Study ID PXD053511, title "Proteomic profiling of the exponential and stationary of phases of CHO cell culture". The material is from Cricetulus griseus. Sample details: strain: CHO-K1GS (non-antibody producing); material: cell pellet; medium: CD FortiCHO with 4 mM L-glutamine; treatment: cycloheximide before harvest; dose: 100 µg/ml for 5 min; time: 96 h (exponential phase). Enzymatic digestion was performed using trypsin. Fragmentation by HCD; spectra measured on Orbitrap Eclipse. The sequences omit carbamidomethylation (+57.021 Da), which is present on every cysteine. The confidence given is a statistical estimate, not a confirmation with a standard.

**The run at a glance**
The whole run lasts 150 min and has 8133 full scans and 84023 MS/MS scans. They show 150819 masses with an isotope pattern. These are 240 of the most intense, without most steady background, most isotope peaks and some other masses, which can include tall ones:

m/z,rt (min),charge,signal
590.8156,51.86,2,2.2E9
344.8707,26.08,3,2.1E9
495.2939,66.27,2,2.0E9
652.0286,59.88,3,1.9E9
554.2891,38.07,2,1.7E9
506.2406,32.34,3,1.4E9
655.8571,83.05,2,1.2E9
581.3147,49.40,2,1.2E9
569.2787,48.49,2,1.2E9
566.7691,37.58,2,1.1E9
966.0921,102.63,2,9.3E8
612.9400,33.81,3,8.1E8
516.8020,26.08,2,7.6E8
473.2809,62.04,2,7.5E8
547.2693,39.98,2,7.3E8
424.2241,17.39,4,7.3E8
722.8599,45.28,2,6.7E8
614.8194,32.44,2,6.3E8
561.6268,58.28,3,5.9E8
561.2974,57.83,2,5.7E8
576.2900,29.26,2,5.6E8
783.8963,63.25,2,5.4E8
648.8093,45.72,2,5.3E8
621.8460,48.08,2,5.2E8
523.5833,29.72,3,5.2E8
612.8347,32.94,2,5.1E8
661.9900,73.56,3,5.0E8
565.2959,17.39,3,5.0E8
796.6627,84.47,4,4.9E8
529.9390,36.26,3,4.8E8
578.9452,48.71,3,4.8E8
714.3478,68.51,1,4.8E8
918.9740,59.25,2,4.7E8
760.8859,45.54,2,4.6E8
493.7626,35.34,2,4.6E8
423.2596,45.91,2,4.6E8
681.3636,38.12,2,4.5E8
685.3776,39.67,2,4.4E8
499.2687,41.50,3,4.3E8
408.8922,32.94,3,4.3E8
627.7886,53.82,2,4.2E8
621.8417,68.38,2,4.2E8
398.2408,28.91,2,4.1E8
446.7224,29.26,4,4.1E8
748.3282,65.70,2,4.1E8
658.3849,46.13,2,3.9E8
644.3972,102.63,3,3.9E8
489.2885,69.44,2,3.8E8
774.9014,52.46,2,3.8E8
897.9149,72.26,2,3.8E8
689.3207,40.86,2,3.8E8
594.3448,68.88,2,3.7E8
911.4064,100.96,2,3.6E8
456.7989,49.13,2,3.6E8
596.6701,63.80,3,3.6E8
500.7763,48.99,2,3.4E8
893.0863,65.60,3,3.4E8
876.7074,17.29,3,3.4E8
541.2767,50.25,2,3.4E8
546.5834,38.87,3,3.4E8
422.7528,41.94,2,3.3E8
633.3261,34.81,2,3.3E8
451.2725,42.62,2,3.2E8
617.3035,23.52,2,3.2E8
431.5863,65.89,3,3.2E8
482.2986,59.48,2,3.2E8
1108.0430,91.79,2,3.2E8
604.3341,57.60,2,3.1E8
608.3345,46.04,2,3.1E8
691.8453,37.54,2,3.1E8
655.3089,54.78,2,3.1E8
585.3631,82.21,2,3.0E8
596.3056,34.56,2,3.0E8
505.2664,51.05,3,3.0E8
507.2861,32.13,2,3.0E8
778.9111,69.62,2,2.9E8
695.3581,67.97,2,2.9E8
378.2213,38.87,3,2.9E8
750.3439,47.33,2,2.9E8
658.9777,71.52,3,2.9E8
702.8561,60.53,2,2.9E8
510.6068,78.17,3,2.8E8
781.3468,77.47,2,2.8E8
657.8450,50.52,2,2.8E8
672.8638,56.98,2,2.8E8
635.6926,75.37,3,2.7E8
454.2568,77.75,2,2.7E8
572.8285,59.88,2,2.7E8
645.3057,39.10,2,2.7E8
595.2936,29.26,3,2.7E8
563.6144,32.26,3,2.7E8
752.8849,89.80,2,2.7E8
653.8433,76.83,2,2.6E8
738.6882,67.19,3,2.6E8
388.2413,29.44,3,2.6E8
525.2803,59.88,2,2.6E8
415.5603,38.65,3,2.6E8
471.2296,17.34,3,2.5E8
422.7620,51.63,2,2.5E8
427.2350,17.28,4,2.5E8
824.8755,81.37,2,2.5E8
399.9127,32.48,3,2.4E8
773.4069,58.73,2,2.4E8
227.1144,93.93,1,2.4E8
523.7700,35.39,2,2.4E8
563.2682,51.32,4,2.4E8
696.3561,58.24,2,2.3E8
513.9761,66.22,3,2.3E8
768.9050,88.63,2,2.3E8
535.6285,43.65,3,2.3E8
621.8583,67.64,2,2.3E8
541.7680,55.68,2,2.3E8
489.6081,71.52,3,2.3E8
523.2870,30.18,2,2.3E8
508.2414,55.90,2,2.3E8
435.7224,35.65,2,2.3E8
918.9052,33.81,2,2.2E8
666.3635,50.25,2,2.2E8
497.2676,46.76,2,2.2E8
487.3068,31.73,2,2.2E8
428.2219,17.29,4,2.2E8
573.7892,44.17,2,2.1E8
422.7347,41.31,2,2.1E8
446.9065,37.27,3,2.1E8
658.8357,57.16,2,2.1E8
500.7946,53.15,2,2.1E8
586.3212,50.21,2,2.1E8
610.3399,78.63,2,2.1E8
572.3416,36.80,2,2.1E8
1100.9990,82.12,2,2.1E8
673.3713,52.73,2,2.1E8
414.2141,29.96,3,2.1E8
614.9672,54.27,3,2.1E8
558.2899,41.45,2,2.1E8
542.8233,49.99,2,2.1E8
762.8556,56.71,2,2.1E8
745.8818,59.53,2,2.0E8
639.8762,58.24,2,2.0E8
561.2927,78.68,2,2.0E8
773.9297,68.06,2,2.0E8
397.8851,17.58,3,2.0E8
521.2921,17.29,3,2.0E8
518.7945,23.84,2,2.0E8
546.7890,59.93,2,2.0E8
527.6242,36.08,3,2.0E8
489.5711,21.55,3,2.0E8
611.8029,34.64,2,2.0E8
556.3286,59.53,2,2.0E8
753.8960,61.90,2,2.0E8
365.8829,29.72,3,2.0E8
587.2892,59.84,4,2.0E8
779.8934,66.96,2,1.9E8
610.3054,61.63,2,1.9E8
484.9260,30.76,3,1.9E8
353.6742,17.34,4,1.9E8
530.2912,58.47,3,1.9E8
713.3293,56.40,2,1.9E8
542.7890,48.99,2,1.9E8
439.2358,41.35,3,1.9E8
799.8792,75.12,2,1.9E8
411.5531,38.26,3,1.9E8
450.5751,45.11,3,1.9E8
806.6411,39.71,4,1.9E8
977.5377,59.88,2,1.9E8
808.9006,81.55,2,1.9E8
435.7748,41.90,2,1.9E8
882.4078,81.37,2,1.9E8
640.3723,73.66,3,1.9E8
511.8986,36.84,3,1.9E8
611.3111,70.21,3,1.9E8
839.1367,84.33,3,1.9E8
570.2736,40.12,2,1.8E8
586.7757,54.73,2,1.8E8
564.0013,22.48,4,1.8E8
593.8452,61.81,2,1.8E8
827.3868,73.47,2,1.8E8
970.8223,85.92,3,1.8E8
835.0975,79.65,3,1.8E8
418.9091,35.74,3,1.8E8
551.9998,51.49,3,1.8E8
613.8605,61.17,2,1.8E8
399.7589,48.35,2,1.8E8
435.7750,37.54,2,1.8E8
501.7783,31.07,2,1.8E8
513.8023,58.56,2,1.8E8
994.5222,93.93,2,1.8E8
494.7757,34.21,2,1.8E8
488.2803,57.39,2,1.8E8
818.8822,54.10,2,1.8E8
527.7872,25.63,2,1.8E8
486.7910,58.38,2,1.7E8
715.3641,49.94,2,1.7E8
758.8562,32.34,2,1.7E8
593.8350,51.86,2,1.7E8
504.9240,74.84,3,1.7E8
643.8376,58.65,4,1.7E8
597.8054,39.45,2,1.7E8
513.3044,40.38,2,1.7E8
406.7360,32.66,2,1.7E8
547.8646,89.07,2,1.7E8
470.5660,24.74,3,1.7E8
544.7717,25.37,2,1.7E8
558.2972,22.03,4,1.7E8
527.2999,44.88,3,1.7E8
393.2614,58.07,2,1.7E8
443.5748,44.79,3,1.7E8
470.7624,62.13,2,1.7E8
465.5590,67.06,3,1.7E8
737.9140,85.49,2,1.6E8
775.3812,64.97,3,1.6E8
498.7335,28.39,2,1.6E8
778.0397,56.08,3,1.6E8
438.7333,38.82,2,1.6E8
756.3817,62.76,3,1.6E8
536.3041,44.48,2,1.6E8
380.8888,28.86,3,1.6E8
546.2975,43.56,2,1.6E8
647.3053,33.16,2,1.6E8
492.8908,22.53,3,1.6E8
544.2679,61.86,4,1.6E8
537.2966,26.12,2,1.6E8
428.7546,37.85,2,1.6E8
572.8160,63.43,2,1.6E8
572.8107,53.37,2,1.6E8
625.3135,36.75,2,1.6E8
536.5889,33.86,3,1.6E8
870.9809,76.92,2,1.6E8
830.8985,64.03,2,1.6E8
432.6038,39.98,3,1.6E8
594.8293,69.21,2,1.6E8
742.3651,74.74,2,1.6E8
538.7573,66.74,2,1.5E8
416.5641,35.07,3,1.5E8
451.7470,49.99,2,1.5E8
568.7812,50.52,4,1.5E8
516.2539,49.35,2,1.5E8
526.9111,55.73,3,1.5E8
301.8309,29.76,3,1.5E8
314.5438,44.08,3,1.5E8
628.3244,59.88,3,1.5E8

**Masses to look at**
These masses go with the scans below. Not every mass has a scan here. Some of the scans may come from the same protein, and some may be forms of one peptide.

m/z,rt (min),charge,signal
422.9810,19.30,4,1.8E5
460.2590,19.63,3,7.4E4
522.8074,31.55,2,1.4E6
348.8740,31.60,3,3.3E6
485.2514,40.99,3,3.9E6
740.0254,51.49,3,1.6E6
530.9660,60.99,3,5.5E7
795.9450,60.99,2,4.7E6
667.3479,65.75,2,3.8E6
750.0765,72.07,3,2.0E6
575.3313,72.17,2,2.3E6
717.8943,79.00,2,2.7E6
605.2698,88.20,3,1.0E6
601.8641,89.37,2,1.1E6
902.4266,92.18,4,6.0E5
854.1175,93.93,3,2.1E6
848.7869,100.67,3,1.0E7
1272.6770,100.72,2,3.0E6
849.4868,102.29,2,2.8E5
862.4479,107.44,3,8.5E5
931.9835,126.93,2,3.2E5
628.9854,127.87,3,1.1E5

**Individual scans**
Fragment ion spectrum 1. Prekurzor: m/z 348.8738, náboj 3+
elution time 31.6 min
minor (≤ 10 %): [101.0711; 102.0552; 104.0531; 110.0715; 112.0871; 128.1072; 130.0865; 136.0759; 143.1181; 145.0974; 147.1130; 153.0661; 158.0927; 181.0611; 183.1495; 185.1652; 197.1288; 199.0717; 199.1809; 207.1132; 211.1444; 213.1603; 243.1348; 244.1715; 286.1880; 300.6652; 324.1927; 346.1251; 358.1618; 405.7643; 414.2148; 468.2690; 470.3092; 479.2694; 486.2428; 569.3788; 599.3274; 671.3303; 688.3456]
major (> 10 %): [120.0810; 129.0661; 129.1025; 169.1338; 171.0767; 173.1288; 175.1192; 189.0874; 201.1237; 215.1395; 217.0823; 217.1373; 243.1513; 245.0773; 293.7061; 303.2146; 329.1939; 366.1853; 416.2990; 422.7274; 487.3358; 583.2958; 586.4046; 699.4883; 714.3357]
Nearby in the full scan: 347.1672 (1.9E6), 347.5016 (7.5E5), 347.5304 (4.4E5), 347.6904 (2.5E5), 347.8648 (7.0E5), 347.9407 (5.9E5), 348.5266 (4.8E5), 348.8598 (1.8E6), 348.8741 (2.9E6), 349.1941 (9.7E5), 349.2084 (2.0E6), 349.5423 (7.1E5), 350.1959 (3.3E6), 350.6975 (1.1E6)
Annotated peaks:
ion	m/z
y1 +R	175.12
y2 +K	303.21
y3 +L	416.30
y4 +A	487.34
y4²⁺	244.17
y5 +V	586.40
y5²⁺	293.71
y6 +I	699.49
b2 +TD	217.08
b3 +E	346.13
y1-NH3	158.09
y2-NH3	286.19
y4-NH3	470.31
y5-NH3	569.38
y7-H2O²⁺	405.76
b2-H2O	199.07
a2	189.09
internal DEI	358.16
immonium E	102.06
immonium R-NH3	112.09
Top hit: TDEIVALKR [0.99]
From: Cyclin-dependent kinase 11B (LOC118237656, A0A9J7F985)

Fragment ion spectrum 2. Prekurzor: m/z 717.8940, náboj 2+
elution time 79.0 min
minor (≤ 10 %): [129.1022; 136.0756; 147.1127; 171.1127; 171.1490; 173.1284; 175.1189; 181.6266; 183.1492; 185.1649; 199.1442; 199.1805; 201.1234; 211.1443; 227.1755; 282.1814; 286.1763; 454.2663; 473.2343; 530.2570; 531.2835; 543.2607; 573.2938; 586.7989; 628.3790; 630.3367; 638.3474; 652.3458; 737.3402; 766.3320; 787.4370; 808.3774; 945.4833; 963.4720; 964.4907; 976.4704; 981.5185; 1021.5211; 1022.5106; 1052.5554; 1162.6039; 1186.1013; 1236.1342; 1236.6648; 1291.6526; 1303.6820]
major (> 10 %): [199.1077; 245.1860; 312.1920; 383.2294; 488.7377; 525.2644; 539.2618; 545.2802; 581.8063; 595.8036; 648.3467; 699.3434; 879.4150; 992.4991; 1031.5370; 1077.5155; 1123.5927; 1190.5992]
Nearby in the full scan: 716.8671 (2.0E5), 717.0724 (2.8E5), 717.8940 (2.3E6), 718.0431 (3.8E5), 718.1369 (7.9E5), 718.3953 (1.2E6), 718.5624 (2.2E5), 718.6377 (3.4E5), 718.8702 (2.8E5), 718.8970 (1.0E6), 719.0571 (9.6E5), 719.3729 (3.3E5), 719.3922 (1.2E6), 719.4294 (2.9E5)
Annotated peaks:
ion	m/z
y2 +LL	245.19
y7	787.44
y9 +GH	981.52
y10 +A	1052.56
y11 +A	1123.59
b2 +TP	199.11
b3 +I	312.19
b4 +A	383.23
b5 +A	454.27
b7 +GH	648.35
b10 +PSM	963.47
b11 +N	1077.52
b11²⁺	539.26
b12 +L	1190.60
b12²⁺	595.80
b13 +L	1303.68
b13²⁺	652.35
y2-H2O	227.18
y9-NH3	964.49
b7-H2O	630.34
b10-H2O²⁺	473.23
b11-H2O²⁺	530.26
b12-H2O²⁺	586.80
a2	171.11
a12	1162.60
internal PI-CO	183.15
internal PI	211.14
internal PIA	282.18
internal PSMNL	543.26
Top hit: TPIAAGHPSMNLLL [0.99]
From: Isocitrate dehydrogenase [NAD] subunit, mitochondrial (Idh3a, A0A8C2M7Q8)

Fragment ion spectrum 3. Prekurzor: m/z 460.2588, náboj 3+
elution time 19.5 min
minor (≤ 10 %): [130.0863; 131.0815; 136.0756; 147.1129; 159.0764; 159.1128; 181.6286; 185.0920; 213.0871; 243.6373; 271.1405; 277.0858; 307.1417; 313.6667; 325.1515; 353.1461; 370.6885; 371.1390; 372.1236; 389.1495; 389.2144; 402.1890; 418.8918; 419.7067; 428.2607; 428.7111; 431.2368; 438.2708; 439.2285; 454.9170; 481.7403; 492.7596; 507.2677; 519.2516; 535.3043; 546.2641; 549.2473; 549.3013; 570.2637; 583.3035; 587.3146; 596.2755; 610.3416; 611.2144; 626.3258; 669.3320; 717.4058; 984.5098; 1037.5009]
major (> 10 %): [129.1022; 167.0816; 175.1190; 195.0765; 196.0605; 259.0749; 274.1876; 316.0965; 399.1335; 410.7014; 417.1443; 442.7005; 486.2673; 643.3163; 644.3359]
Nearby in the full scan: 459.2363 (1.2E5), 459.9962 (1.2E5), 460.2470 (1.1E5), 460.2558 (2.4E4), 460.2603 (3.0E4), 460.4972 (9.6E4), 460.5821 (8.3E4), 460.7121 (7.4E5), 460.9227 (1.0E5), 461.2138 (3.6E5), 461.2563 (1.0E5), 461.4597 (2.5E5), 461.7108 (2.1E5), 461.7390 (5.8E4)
Annotated peaks:
ion	m/z
y1 +K	147.11
y4 +PPP	438.27
b4	507.27
b6 +PL	717.41
y1-H2O	129.10
y1-NH3	130.09
Top hit: HQQIPLHSPPPK [0.90]
From: Polyhomeotic-like protein 3 isoform X1 (Phc3, A0A9J7F4B7)
Probable co-eluting peptide: EM[+15.9949]GTPDVR (2+), giving y1 175.12, y2 274.19, b2 277.09, y3 389.21, y4 486.27, y5 587.31, y6 644.34

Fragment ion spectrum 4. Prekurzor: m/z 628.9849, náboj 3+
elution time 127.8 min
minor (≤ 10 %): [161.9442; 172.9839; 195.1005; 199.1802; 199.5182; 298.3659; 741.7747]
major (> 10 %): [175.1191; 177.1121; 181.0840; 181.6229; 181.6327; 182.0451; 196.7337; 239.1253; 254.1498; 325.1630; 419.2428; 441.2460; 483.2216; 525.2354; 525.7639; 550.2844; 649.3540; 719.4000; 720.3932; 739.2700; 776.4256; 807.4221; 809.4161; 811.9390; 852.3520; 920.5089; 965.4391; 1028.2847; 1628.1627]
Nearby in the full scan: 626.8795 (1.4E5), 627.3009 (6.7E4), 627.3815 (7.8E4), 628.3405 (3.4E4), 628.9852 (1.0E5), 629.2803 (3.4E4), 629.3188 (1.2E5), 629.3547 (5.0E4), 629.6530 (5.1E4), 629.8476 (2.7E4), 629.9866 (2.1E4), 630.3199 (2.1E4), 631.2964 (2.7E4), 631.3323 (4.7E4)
Annotated peaks: no ion series assigned
Top hit: unidentified

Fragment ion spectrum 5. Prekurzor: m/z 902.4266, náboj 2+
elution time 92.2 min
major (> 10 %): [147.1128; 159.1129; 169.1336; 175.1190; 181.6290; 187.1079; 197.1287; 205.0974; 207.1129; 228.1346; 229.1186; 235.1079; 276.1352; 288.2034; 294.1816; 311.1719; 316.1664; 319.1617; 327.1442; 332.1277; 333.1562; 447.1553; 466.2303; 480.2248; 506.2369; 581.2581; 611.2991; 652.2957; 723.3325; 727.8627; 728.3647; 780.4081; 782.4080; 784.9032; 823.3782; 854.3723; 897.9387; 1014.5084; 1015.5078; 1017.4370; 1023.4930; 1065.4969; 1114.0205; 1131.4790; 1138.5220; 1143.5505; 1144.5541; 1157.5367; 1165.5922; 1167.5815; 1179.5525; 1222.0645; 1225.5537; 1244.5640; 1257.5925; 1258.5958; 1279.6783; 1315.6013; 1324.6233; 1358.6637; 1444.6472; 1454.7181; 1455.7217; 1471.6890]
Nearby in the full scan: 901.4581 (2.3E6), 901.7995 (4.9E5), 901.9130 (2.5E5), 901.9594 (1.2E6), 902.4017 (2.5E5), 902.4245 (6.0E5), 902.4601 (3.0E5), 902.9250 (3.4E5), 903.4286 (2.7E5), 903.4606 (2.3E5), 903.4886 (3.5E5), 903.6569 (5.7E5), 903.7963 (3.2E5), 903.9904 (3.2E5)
Annotated peaks:
ion	m/z
y1 +R	175.12
y4 +ICY	611.30
y6 +PD	823.38
y8 +SL	1023.49
y9 +S[+27.9949]	1138.52
y10 +S	1225.55
y11 +V	1324.62
y12 +F	1471.69
b2 +GF	205.10
b3 +Q	333.16
b4 +F	480.22
Top hit: GFQFVSS[+27.9949]SLPDICYR [0.85]
From: CCHC-type zinc finger nucleic acid binding protein (Cnbp, A0A9J7GF54)

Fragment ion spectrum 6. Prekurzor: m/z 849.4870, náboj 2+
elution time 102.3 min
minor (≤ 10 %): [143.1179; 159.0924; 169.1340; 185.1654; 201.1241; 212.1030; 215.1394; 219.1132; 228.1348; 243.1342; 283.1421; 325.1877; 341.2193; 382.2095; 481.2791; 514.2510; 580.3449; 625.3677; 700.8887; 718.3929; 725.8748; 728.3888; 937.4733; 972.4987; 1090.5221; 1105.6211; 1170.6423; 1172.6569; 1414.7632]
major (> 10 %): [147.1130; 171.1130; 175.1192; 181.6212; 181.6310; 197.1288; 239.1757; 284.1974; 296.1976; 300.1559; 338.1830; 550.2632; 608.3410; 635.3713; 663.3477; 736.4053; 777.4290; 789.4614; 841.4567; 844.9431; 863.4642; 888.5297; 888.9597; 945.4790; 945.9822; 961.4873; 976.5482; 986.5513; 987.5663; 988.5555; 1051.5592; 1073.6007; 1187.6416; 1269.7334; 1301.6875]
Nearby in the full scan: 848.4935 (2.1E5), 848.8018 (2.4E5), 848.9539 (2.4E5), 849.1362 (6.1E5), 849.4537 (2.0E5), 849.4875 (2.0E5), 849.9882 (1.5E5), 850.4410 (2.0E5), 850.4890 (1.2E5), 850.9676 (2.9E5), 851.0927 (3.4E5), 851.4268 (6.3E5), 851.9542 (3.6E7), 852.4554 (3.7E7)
Annotated peaks:
ion	m/z
y1 +R	175.12
y2 +Y	338.18
y4 +PD	550.26
y5 +I	663.35
y7 +SI	863.46
y8 +L	976.55
y9 +P	1073.60
y10 +N	1187.64
y11 +N	1301.69
y12 +L	1414.76
b2 +VA	171.11
b3 +L	284.20
b6 +LNN	625.37
b6-NH3	608.34
a2	143.12
internal LS	201.12
internal NP	212.10
internal LN	228.13
internal NPL	325.19
internal LLN	341.22
Top hit: VALLNNPLSIIPDYR [0.99]
From: Nischarin (Nisch, A0A9J7EWY4)

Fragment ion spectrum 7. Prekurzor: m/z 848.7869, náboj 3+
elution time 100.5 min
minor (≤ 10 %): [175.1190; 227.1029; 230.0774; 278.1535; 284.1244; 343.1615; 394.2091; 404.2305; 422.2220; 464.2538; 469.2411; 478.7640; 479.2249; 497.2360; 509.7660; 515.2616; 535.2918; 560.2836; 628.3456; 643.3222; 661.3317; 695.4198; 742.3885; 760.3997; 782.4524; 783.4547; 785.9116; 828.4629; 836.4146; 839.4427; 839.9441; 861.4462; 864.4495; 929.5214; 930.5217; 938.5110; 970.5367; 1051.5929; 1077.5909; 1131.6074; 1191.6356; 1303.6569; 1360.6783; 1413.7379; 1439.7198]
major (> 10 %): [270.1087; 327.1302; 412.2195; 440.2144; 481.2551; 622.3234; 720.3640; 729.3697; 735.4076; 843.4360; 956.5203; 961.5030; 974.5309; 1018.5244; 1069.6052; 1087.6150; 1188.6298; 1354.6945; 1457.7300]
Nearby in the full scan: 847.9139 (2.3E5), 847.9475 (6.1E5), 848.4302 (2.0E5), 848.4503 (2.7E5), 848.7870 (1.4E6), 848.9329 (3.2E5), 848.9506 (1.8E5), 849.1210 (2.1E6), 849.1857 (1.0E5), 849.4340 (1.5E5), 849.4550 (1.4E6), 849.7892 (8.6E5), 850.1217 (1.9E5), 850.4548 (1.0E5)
Annotated peaks:
ion	m/z
y2 +MK	278.15
y4 +SV	464.25
y5 +A	535.29
y6 +S	622.32
y7 +I	735.41
y8 +E	864.45
y9 +P	961.50
y9²⁺	481.26
y10 +G	1018.52
y10²⁺	509.77
y11 +I	1131.61
y12 +G	1188.63
y13 +D	1303.66
y14 +G	1360.68
y15 +P	1457.73
y15²⁺	729.37
y16²⁺ +I	785.91
b6	560.28
b7 +T	661.33
b8 +V	760.40
b9 +T	861.45
b10 +L	974.53
b11 +I	1087.62
b15	1413.74
y15-H2O	1439.72
y15-H2O²⁺	720.36
b7-H2O	643.32
b8-H2O	742.39
b9-H2O	843.44
b10-H2O	956.52
b11-H2O	1069.61
internal PE	227.10
internal GDG	230.08
internal PGD	270.11
internal GPE	284.12
internal PGDG	327.13
internal GDGI	343.16
internal PGDGI	440.21
internal PGDGIG	497.24
Top hit: FAGGVQTVTLIPGDGIGPEISASVMK [0.99]
From: Isocitrate dehydrogenase [NAD] subunit, mitochondrial (Idh3a, A0A8C2M7Q8)

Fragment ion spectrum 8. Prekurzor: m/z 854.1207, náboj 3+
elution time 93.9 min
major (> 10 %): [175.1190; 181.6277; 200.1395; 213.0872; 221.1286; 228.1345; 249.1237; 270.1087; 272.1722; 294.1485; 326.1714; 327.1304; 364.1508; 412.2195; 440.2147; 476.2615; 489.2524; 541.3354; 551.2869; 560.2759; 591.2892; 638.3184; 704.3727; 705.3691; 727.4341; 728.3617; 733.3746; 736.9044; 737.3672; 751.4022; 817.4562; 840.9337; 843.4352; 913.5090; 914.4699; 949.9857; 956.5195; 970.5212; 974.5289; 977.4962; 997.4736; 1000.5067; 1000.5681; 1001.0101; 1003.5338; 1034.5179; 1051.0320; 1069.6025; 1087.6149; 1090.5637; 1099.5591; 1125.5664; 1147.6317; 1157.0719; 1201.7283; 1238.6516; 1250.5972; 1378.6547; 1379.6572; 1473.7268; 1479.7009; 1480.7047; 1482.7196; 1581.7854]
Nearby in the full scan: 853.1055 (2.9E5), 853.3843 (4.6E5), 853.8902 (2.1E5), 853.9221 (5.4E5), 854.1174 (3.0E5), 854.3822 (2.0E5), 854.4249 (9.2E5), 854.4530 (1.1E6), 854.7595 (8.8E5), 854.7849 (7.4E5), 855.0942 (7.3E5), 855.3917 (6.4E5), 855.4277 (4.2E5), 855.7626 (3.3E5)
Relative to scan 7, this peptide measures about 16.00 Da heavier. Shared peaks include that scan's b10 and b11. Shifted by that mass: that scan's y2 to 294.15, y5 to 551.29, y6 to 638.32, y7 to 751.40, y9 to 977.50.
Annotated peaks:
ion	m/z
y2 +M[+15.9949]K	294.15
y5 +ASV	551.29
y6 +S	638.32
y7 +I	751.40
y9 +PE	977.50
y9²⁺	489.25
y10 +G	1034.52
y15	1473.73
y15²⁺	737.37
b10	974.53
b11 +I	1087.61
y10-CH4SO	970.52
y15-CH4SO²⁺	705.37
y15-H2O²⁺	728.36
b9-H2O	843.44
b10-H2O	956.52
b11-H2O	1069.60
internal GIG	228.13
internal PGD	270.11
internal PGDG	327.13
internal PGDGI	440.21
Top hit: FAGGVQTVTLIPGDGIGPEISASVM[+15.9949]K [0.90]
From: Isocitrate dehydrogenase [NAD] subunit, mitochondrial (Idh3a, A0A8C2M7Q8)

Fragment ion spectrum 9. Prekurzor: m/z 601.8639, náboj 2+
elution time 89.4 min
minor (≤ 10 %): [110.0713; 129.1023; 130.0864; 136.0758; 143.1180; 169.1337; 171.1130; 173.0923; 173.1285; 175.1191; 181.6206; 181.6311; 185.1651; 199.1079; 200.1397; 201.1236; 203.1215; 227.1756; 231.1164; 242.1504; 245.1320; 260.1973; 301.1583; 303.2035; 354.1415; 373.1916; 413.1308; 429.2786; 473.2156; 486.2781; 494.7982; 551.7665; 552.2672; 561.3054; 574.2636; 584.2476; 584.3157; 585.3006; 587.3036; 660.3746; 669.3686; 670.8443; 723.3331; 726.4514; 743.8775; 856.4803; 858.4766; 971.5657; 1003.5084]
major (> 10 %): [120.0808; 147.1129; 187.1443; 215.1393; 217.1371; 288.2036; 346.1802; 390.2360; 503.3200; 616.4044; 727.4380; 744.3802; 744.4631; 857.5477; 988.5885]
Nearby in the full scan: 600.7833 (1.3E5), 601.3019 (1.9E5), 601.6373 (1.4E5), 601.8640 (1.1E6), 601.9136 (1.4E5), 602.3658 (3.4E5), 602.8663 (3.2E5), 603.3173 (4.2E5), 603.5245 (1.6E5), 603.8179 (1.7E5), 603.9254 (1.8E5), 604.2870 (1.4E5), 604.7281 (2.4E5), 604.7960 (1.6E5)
Annotated peaks:
ion	m/z
y1 +K	147.11
y3 +GV	303.20
y4 +S	390.24
y5 +L	503.32
y6 +L	616.40
y7 +Q	744.46
y8 +I	857.55
y8²⁺	429.28
y9 +M	988.59
y9²⁺	494.80
b2 +TL	215.14
b3 +M	346.18
y1-H2O	129.10
y1-NH3	130.09
y7-H2O	726.45
y7-NH3	727.44
y9-NH3	971.57
a2	187.14
internal LS-CO	173.13
internal LS	201.12
internal LM-CO	217.14
internal LL	227.18
internal IQ	242.15
internal LM	245.13
internal MIQ	373.19
internal LMIQ	486.28
Top hit: TLMIQLLSGVK [0.99]
From: Cyclin-dependent kinase 11B (LOC118237656, A0A9J7F985)

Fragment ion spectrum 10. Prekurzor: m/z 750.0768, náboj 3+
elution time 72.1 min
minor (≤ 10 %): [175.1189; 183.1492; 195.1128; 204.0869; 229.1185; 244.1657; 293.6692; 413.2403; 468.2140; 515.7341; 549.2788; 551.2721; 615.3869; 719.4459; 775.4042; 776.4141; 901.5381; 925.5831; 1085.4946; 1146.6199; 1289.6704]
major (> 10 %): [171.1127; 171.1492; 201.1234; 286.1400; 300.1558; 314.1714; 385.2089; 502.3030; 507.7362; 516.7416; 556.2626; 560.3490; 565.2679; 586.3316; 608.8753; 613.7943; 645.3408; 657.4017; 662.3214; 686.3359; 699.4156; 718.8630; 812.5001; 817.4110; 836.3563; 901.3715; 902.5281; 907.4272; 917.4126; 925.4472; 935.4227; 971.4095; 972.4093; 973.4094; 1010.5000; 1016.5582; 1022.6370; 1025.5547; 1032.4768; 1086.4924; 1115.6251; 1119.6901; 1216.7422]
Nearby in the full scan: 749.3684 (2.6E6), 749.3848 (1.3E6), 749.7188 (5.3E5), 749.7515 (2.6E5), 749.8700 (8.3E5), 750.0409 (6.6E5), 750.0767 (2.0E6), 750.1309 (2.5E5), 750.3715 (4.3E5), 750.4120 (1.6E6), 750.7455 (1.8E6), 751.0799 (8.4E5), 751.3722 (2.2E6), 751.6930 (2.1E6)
Annotated peaks:
ion	m/z
y1 +R	175.12
y6	586.33
y6²⁺	293.67
y7 +I	699.42
y8 +L	812.50
y9 +L	925.58
y10 +P	1022.64
y11 +P	1119.69
y11²⁺	560.35
y12 +P	1216.74
y12²⁺	608.88
y13²⁺ +P	657.40
b9	836.36
b10 +V	935.42
b10²⁺	468.21
b11 +P	1032.48
b11²⁺	516.74
b12²⁺ +P	565.27
b13²⁺ +P	613.79
b14²⁺ +P	662.32
b15²⁺ +L	718.86
b16²⁺ +L	775.40
b10-H2O	917.41
b11-H2O²⁺	507.74
b12-H2O²⁺	556.26
a10	907.43
internal PP	195.11
internal PPPPL	502.30
internal PAHGSV	549.28
internal PPPPLL	615.39
Top hit: SPSDPAHGSVPPPPLLIPAAATR [0.90]
From: Polyhomeotic-like protein 3 isoform X1 (Phc3, A0A9J7F4B7)

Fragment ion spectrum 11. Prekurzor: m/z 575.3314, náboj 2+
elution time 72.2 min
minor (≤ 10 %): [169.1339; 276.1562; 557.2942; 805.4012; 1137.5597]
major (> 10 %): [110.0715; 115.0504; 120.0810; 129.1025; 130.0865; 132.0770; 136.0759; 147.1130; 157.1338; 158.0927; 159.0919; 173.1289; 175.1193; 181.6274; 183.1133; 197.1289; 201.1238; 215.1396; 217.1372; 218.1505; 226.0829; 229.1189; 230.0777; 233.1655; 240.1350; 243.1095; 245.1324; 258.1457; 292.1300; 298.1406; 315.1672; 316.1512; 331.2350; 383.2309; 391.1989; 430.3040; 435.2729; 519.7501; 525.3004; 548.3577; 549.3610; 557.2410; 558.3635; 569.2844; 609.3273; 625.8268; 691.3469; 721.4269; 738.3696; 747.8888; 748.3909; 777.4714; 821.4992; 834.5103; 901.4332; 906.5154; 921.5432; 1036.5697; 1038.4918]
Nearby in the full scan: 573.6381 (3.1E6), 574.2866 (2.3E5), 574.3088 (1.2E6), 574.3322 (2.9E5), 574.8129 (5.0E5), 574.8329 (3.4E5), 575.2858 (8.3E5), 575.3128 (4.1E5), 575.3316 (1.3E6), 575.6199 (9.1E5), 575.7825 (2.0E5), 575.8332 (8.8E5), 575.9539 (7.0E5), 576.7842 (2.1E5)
Annotated peaks:
ion	m/z
y1 +K	147.11
y2 +A	218.15
y3 +L	331.24
y4 +V	430.30
y5 +Q	558.36
y6 +Y	721.43
y7 +I	834.51
y8 +S	921.54
y9 +D	1036.57
b2 +LD	229.12
b3 +S	316.15
y1-H2O	129.10
y1-NH3	130.09
b3-H2O	298.14
a2	201.12
internal YQV	391.20
immonium Y	136.08
Top hit: LDSIYQVLAK [0.99]
From: E3 ubiquitin/ISG15 ligase TRIM25 (Trim25, A0A8C2M594)
Probable co-eluting peptide: GGDLMLVHYEGYLEK (3+), giving b2 115.05, b3 230.08, y2 276.16, y5 609.33, y6 738.37, y7 901.43, y8 1038.49, y9 1137.56

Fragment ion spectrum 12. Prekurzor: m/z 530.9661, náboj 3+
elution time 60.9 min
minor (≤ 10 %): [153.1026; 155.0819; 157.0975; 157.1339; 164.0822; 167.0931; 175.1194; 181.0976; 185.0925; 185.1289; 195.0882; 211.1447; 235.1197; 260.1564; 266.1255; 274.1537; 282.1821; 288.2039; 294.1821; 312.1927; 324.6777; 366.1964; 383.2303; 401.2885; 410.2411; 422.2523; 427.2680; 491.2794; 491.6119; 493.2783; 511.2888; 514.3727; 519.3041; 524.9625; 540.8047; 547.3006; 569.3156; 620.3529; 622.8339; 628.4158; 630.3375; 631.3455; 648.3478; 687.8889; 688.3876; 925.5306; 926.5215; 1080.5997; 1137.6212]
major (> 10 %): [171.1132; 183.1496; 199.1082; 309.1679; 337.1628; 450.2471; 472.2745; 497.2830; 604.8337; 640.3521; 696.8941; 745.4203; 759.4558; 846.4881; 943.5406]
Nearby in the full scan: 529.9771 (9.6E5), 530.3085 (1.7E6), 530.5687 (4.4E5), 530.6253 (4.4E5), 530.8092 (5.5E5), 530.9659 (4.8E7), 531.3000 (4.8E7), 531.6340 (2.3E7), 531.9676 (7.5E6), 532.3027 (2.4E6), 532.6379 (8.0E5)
Compared with scan 2, the neutral mass is about 156.10 Da heavier. The peaks in common include scan 2's b2, b3, b4 and b7. Moved by the same mass: that scan's y2 to 401.29 (y3 here), y7 to 943.54 (y8 here), y9 to 1137.62 (y10 here).
Annotated peaks:
ion	m/z
y1 +R	175.12
y2 +L	288.20
y3 +L	401.29
y4 +L	514.37
y5 +N	628.42
y6 +M	759.46
y7 +S	846.49
y8 +P	943.54
y8²⁺	472.27
y9 +H	1080.60
y9²⁺	540.80
y10 +G	1137.62
y10²⁺	569.32
y11²⁺ +A	604.83
y12²⁺ +A	640.35
y13²⁺ +I	696.89
y14²⁺ +P	745.42
y14³⁺	497.28
b2 +TP	199.11
b3 +I	312.19
b4 +A	383.23
b6 +AG	511.29
b7 +H	648.35
b7²⁺	324.68
y8-H2O	925.53
y8-NH3	926.52
y12-H2O²⁺	631.35
y13-H2O²⁺	687.89
y13-NH3²⁺	688.39
b2-H2O	181.10
b3-H2O	294.18
b6-H2O	493.28
b7-H2O	630.34
a2	171.11
a7	620.35
p-H2O³⁺	524.96
internal PS-CO	157.10
internal IA-CO	157.13
internal GH-CO	167.09
internal PI-CO	183.15
internal PS	185.09
internal IA	185.13
internal GH	195.09
internal PI	211.14
internal HP	235.12
internal AGH	266.13
internal PIA	282.18
internal AAGH	337.16
internal PIAAG	410.24
internal PIAAGH	547.30
Top hit: TPIAAGHPSMNLLLR [0.99]
From: Isocitrate dehydrogenase [NAD] subunit, mitochondrial (Idh3a, A0A8C2M7Q8)

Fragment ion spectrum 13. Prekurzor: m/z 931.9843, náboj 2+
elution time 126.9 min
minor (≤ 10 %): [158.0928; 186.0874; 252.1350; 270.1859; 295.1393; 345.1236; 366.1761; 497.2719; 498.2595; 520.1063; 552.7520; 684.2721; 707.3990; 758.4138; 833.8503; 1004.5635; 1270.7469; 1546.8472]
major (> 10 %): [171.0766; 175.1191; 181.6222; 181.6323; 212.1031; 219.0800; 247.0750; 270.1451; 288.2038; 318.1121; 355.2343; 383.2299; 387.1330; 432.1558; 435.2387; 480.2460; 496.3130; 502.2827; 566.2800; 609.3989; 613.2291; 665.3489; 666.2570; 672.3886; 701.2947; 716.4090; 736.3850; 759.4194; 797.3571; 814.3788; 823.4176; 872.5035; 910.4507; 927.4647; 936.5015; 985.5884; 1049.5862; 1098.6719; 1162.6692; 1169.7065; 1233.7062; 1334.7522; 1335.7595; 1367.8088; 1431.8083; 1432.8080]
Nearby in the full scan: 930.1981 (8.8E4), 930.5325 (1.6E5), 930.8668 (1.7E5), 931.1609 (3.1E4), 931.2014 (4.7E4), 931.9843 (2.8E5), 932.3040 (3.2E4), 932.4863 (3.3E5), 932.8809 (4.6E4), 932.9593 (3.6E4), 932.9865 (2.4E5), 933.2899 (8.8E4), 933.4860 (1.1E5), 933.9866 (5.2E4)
Annotated peaks:
ion	m/z
y1 +R	175.12
y2 +L	288.20
y3 +M[+15.9949]	435.24
y4 +M	566.28
y5 +V	665.35
y6 +A	736.39
y7 +S	823.42
y8 +L	936.50
y9 +L	1049.59
y10 +L	1162.67
y11 +A	1233.71
y12 +T	1334.75
y13 +P	1431.81
y13²⁺	716.41
b2 +DM	247.08
b3 +A	318.11
b4 +N	432.16
b7 +PTA	701.29
b8 +L	814.38
b9 +L	927.46
y1-NH3	158.09
y4-CH4SO	502.28
y6-CH4SO	672.39
y7-CH4SO	759.42
y8-CH4SO	872.50
y9-CH4SO	985.59
y10-CH4SO	1098.67
y11-CH4SO	1169.71
y13-CH4SO	1367.81
y13-H2O²⁺	707.40
b6-NH3	613.23
b7-NH3	684.27
b8-NH3	797.36
a2	219.08
internal AN	186.09
internal NP	212.10
internal PTA-H2O	252.14
internal PTA	270.15
internal PTAL	383.23
internal PTALL	496.31
internal PTALLL	609.40
y13 isotope	1432.81
Top hit: DMANPTALLLSAVMM[+15.9949]LR [0.90] / DMANPTALLLSAVM[+15.9949]MLR [0.05]
Same sequence; the site is what is uncertain.
From: Isocitrate dehydrogenase [NAD] subunit, mitochondrial (Idh3a, A0A8C2M7Q8)

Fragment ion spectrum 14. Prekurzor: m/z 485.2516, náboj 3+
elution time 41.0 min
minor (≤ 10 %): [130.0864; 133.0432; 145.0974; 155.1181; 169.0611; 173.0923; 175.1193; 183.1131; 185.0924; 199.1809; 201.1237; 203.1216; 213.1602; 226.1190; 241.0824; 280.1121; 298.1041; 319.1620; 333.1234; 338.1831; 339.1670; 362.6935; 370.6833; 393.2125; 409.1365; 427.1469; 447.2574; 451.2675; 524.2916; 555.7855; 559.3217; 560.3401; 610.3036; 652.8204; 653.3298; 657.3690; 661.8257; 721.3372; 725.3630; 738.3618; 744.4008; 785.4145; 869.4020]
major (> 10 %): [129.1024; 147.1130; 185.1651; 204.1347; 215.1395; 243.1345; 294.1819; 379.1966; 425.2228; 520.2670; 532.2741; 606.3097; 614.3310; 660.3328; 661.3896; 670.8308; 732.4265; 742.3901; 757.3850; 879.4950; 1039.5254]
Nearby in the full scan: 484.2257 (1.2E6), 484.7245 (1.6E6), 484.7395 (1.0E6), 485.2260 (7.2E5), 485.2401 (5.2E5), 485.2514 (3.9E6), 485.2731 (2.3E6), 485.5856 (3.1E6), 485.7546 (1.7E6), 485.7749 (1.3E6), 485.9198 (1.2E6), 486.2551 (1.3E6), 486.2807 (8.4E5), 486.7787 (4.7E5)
Annotated peaks:
ion	m/z
y1 +K	147.11
y2 +G	204.13
y3 +D	319.16
y4 +K	447.26
y5 +I	560.34
y6 +T	661.39
y7 +A	732.43
y8 +F	879.50
y9 +C	1039.53
y9²⁺	520.27
y10²⁺ +A	555.79
y11²⁺ +T	606.31
y12²⁺ +E	670.83
b2 +IE	243.13
y1-H2O	129.10
y1-NH3	130.09
y12-H2O²⁺	661.83
a2	215.14
internal TAC	333.12
immonium C(cam)	133.04
Top hit: IETACFATIKDGK [0.99]
From: Isocitrate dehydrogenase [NAD] subunit, mitochondrial (Idh3a, A0A8C2M7Q8)

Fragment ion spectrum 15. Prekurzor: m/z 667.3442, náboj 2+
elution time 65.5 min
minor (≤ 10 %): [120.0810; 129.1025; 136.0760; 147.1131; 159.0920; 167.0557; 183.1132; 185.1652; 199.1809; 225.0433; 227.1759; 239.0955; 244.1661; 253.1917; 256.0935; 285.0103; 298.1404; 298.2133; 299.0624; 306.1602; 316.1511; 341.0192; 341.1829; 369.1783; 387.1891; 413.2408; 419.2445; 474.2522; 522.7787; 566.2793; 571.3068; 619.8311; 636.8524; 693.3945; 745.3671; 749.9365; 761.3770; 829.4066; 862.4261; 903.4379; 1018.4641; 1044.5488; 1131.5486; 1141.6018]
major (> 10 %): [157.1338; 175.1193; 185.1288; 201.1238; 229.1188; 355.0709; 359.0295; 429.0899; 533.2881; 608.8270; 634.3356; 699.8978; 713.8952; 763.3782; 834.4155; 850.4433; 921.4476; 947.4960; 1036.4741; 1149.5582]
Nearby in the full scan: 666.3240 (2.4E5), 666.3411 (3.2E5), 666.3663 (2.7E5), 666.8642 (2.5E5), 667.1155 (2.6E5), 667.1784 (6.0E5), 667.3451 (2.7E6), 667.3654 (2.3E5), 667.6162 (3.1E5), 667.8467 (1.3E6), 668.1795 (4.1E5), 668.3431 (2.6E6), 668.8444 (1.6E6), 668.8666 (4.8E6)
Annotated peaks:
ion	m/z
y1 +R	175.12
y2 +M	306.16
y3 +L	419.24
y4 +N	533.29
y5 +T	634.34
y6 +E	763.38
y7 +A	834.42
y8 +S	921.45
y9 +D	1036.47
y10 +L	1149.56
b2 +AI	185.13
b3 +L	298.21
b4 +D	413.24
b6 +SA	571.31
y6-H2O	745.37
y8-H2O	903.44
y9-H2O	1018.46
y10-H2O	1131.55
y10-H2O²⁺	566.28
a2	157.13
internal IL-CO	199.18
internal LD-CO	201.12
internal IL	227.18
internal LD	229.12
internal LDS-H2O	298.14
internal LDS	316.15
internal LDSA	387.19
Top hit: AILDSAETNLMR [0.99]
From: E3 ubiquitin/ISG15 ligase TRIM25 (Trim25, A0A8C2M594)

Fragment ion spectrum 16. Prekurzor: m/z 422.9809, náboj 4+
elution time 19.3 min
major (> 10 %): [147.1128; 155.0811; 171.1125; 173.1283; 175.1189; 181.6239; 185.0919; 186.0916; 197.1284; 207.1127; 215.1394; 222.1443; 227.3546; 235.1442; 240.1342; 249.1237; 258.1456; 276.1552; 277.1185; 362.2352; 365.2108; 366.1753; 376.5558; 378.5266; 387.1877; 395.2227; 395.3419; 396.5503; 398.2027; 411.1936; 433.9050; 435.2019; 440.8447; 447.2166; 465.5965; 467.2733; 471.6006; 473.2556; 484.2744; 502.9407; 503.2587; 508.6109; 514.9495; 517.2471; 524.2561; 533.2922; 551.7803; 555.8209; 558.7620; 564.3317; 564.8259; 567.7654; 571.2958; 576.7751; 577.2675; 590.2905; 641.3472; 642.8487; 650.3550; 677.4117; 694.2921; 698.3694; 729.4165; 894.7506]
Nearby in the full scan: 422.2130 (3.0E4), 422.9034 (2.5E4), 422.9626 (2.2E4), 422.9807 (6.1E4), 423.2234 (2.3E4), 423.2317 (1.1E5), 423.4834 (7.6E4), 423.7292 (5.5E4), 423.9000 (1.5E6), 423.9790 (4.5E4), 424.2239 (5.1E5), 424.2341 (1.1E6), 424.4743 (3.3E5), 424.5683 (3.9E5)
Annotated peaks:
ion	m/z
y1 +K	147.11
y2 +E	276.16
y4 +KE	533.29
y6 +PV	729.42
y6²⁺	365.21
y9²⁺ +NRK	564.33
y9³⁺	376.56
y11²⁺ +GD	650.36
y11³⁺	433.91
y12³⁺ +L	471.60
b2 +FE	277.12
y2-H2O	258.15
y3-H2O	387.19
y9-NH3²⁺	555.82
y11-H2O²⁺	641.35
b12-H2O²⁺	698.37
a2	249.12
Top hit: FELGDNRKPVKEEK [0.99]
From: Cyclin-dependent kinase 11B (LOC118237656, A0A9J7F985)

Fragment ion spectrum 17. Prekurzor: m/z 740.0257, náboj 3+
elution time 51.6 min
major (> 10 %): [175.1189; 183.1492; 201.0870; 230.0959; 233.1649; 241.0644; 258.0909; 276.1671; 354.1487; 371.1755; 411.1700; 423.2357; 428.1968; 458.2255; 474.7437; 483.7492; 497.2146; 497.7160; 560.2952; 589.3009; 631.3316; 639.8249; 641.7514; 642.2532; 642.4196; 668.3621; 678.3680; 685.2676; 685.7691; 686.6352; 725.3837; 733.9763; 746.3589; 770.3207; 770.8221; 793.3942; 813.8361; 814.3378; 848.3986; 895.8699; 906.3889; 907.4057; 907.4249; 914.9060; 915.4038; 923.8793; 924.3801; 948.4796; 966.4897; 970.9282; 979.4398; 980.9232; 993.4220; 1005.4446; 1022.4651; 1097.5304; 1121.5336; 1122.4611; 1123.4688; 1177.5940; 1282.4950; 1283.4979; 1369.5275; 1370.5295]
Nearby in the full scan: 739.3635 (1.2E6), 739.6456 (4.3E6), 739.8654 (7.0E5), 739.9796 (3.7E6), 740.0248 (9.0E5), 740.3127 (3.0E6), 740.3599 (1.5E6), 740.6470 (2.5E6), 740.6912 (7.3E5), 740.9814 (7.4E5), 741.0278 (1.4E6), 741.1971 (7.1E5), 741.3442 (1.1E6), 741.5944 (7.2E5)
Annotated peaks:
ion	m/z
y6	678.37
y7 +D	793.39
y9 +DN	1022.47
y10 +V	1121.53
b4	458.23
b6 +PL	668.36
b7 +G	725.38
b10 +PGS	966.49
b10²⁺	483.75
b11 +M	1097.53
y5-NH3	560.30
y9-NH3	1005.44
b10-H2O	948.48
b10-H2O²⁺	474.74
b19-H2O²⁺	970.93
Top hit: KAEEPLGPGSMVDNDTESTLK [0.90]
From: E3 ubiquitin/ISG15 ligase TRIM25 (Trim25, A0A8C2M594)
Probable co-eluting peptide: CPIGYSGLSCESCDAHFTR (3+), giving y1 175.12, b2 258.09, y2 276.17, b3 371.18, y3 423.24, b4 428.20, y5 631.33, y6 746.36, b8 848.40, y7 906.39, y8 993.42, y9 1122.46, y10 1282.50, y11 1369.53

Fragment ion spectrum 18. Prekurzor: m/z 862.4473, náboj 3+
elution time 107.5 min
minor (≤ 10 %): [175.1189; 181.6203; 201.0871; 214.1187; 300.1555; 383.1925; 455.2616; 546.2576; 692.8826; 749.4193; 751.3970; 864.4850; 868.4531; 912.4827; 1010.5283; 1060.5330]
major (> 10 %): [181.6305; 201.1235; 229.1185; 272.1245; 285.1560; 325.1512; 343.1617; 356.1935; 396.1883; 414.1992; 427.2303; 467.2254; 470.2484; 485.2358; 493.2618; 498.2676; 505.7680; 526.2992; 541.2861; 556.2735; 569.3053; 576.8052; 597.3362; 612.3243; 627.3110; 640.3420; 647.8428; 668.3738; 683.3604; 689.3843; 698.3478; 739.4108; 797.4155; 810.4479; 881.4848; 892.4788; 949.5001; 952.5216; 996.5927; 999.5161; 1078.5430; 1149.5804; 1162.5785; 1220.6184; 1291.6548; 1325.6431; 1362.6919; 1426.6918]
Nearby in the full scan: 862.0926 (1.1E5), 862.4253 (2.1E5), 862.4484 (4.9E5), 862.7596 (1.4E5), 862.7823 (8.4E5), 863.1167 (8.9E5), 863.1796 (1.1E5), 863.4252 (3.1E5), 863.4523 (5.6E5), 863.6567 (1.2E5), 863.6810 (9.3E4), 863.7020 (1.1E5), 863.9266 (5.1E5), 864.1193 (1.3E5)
Annotated peaks:
ion	m/z
y5	493.26
y7 +PV	689.38
y9 +PY	949.50
y10 +E	1078.54
y11 +A	1149.58
y12 +A	1220.62
y13 +A	1291.65
y14 +A	1362.69
b2 +EA	201.09
b3 +A	272.12
b4 +A	343.16
b5 +A	414.20
b6 +A	485.24
b7 +A	556.27
b8 +A	627.31
b9 +A	698.35
b10 +V	797.42
b11 +A	868.45
b13 +AA	1010.53
y10-H2O	1060.53
b4-H2O	325.15
b5-H2O	396.19
b6-H2O	467.23
internal AAA	214.12
internal AAAA	285.16
Top hit: EAAAAAAAAVAAAAAAAAAAEPYPVSGTTK [0.98]
From: RNA demethylase ALKBH5 (Alkbh5, A0A8C2LLG2)
Probable co-eluting peptide: DLATYYSYGDFLLGK (2+), giving b2 229.12, b3 300.16, y7 749.42, y8 912.48, y9 999.52, y10 1162.58, y11 1325.64, y12 1426.69

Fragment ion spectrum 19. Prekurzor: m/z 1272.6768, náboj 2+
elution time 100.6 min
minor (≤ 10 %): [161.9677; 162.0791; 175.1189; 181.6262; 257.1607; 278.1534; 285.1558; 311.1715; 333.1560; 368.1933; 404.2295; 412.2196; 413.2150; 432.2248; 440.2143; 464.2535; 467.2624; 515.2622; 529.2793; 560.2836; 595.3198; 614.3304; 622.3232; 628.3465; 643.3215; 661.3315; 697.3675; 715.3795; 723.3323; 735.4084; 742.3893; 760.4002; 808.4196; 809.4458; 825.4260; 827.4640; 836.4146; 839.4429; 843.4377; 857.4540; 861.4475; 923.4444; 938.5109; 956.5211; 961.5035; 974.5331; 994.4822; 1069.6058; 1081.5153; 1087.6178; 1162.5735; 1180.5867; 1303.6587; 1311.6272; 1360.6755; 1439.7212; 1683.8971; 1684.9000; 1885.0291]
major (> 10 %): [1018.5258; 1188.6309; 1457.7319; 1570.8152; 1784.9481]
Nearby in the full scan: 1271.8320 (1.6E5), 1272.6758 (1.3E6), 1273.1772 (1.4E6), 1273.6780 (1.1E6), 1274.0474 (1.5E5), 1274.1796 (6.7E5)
The same neutral mass as scan 7, at another charge and at about the same time. Shared peaks include scan 7's y6, y7, y9, y10, y12, y13, y14 and y15.
Annotated peaks:
ion	m/z
y2 +MK	278.15
y4 +SV	464.25
y6 +SA	622.32
y7 +I	735.41
y9 +PE	961.50
y10 +G	1018.53
y12 +GI	1188.63
y13 +D	1303.66
y14 +G	1360.68
y15 +P	1457.73
y16 +I	1570.82
y17 +L	1683.90
y18 +T	1784.95
b4	333.16
b5 +V	432.22
b6 +Q	560.28
b7 +T	661.33
b8 +V	760.40
b9 +T	861.45
b10 +L	974.53
b11 +I	1087.62
y15-H2O	1439.72
b7-H2O	643.32
b8-H2O	742.39
b9-H2O	843.44
b10-H2O	956.52
b11-H2O	1069.61
a5	404.23
internal GVQ	285.16
internal PGDGI	440.21
y17 isotope	1684.90
Top hit: FAGGVQTVTLIPGDGIGPEISASVMK [0.99]
From: Isocitrate dehydrogenase [NAD] subunit, mitochondrial (Idh3a, A0A8C2M7Q8)

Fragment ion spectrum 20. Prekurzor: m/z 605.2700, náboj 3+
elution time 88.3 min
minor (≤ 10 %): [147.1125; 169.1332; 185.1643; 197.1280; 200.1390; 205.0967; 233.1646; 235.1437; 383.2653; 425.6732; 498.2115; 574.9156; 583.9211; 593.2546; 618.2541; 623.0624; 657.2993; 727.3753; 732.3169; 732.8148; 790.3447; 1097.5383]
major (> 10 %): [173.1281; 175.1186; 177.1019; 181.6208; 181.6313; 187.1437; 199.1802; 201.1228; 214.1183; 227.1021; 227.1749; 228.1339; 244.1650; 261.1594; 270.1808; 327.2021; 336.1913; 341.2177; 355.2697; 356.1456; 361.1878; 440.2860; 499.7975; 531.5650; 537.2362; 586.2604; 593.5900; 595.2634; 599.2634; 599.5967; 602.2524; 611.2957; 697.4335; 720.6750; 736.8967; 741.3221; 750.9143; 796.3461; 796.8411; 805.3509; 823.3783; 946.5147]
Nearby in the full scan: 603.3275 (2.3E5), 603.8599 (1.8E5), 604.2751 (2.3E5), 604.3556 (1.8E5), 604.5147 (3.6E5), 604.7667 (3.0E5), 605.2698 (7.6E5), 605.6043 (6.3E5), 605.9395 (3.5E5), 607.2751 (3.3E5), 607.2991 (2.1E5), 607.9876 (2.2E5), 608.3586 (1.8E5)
Annotated peaks:
ion	m/z
y1 +R	175.12
y3 +CY	498.21
y4 +I	611.30
y10²⁺	618.25
y12²⁺ +FV	741.32
y13²⁺ +Q	805.35
y13³⁺	537.24
y14³⁺ +F	586.26
b2 +GF	205.10
y12-H2O²⁺	732.32
y12-NH3²⁺	732.81
y13-H2O²⁺	796.35
y13-NH3²⁺	796.84
a2	177.10
p-H2O³⁺	599.26
p-NH3³⁺	599.60
Top hit: GFQFVSSSLPDICYR + a calcium ion in place of two protons (+37.947 Da) (site open) [0.40]
From: CCHC-type zinc finger nucleic acid binding protein (Cnbp, A0A9J7GF54), if the peptide is right

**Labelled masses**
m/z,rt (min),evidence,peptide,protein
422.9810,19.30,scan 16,FELGDNRKPVKEEK,Cyclin-dependent kinase 11B (A0A9J7F985)
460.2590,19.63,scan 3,HQQIPLHSPPPK,Phc3
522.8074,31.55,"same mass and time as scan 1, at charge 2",TDEIVALKR,Cyclin-dependent kinase 11B (A0A9J7F985)
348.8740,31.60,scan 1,TDEIVALKR,Cyclin-dependent kinase 11B (A0A9J7F985)
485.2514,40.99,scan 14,IETACFATIKDGK,Idh3a
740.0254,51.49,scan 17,KAEEPLGPGSMVDNDTESTLK,Trim25
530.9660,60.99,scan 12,TPIAAGHPSMNLLLR,Idh3a
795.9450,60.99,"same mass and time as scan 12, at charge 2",TPIAAGHPSMNLLLR,Idh3a
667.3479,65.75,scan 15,AILDSAETNLMR,Trim25
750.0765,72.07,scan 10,SPSDPAHGSVPPPPLLIPAAATR,Phc3
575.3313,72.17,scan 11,LDSIYQVLAK,Trim25
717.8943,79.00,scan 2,TPIAAGHPSMNLLL,Idh3a
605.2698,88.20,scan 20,GFQFVSSSLPDICYR + a calcium ion in place of two protons (+37.947 Da) (site open) (only a guess),"Cnbp, if the peptide is right"
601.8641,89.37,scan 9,TLMIQLLSGVK,Cyclin-dependent kinase 11B (A0A9J7F985)
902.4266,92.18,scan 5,GFQFVSS[+27.9949]SLPDICYR,Cnbp
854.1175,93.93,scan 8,FAGGVQTVTLIPGDGIGPEISASVM[+15.9949]K,Idh3a
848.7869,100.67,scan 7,FAGGVQTVTLIPGDGIGPEISASVMK,Idh3a
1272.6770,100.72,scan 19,FAGGVQTVTLIPGDGIGPEISASVMK,Idh3a
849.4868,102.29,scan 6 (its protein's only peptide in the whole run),VALLNNPLSIIPDYR,Nisch (rests on one peptide)
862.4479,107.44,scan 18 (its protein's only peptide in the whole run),EAAAAAAAAVAAAAAAAAAAEPYPVSGTTK,Alkbh5 (rests on one peptide)
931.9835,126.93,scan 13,DMANPTALLLSAVMM[+15.9949]LR (site uncertain),Idh3a
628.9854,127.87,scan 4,unassigned,-

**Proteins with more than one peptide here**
- Scans 1, 9 and 16: 3 peptides of Cyclin-dependent kinase 11B (LOC118237656, A0A9J7F985). These scans cover residues 243-256, 450-458 and 531-541 of its 785 residues.
- Scans 2, 7, 8, 12, 13, 14 and 19: 5 peptides of Isocitrate dehydrogenase [NAD] subunit, mitochondrial (Idh3a, A0A8C2M7Q8). These scans cover residues 43-68, 117-131, 316-332 and 343-355 of its 382 residues.
- Scans 3 and 10: 2 peptides of Polyhomeotic-like protein 3 isoform X1 (Phc3, A0A9J7F4B7). These scans cover residues 319-330 and 681-703 of its 1011 residues.
- Scans 11, 15 and 17: 3 peptides of E3 ubiquitin/ISG15 ligase TRIM25 (Trim25, A0A8C2M594). These scans cover residues 246-257, 270-279 and 355-375 of its 635 residues.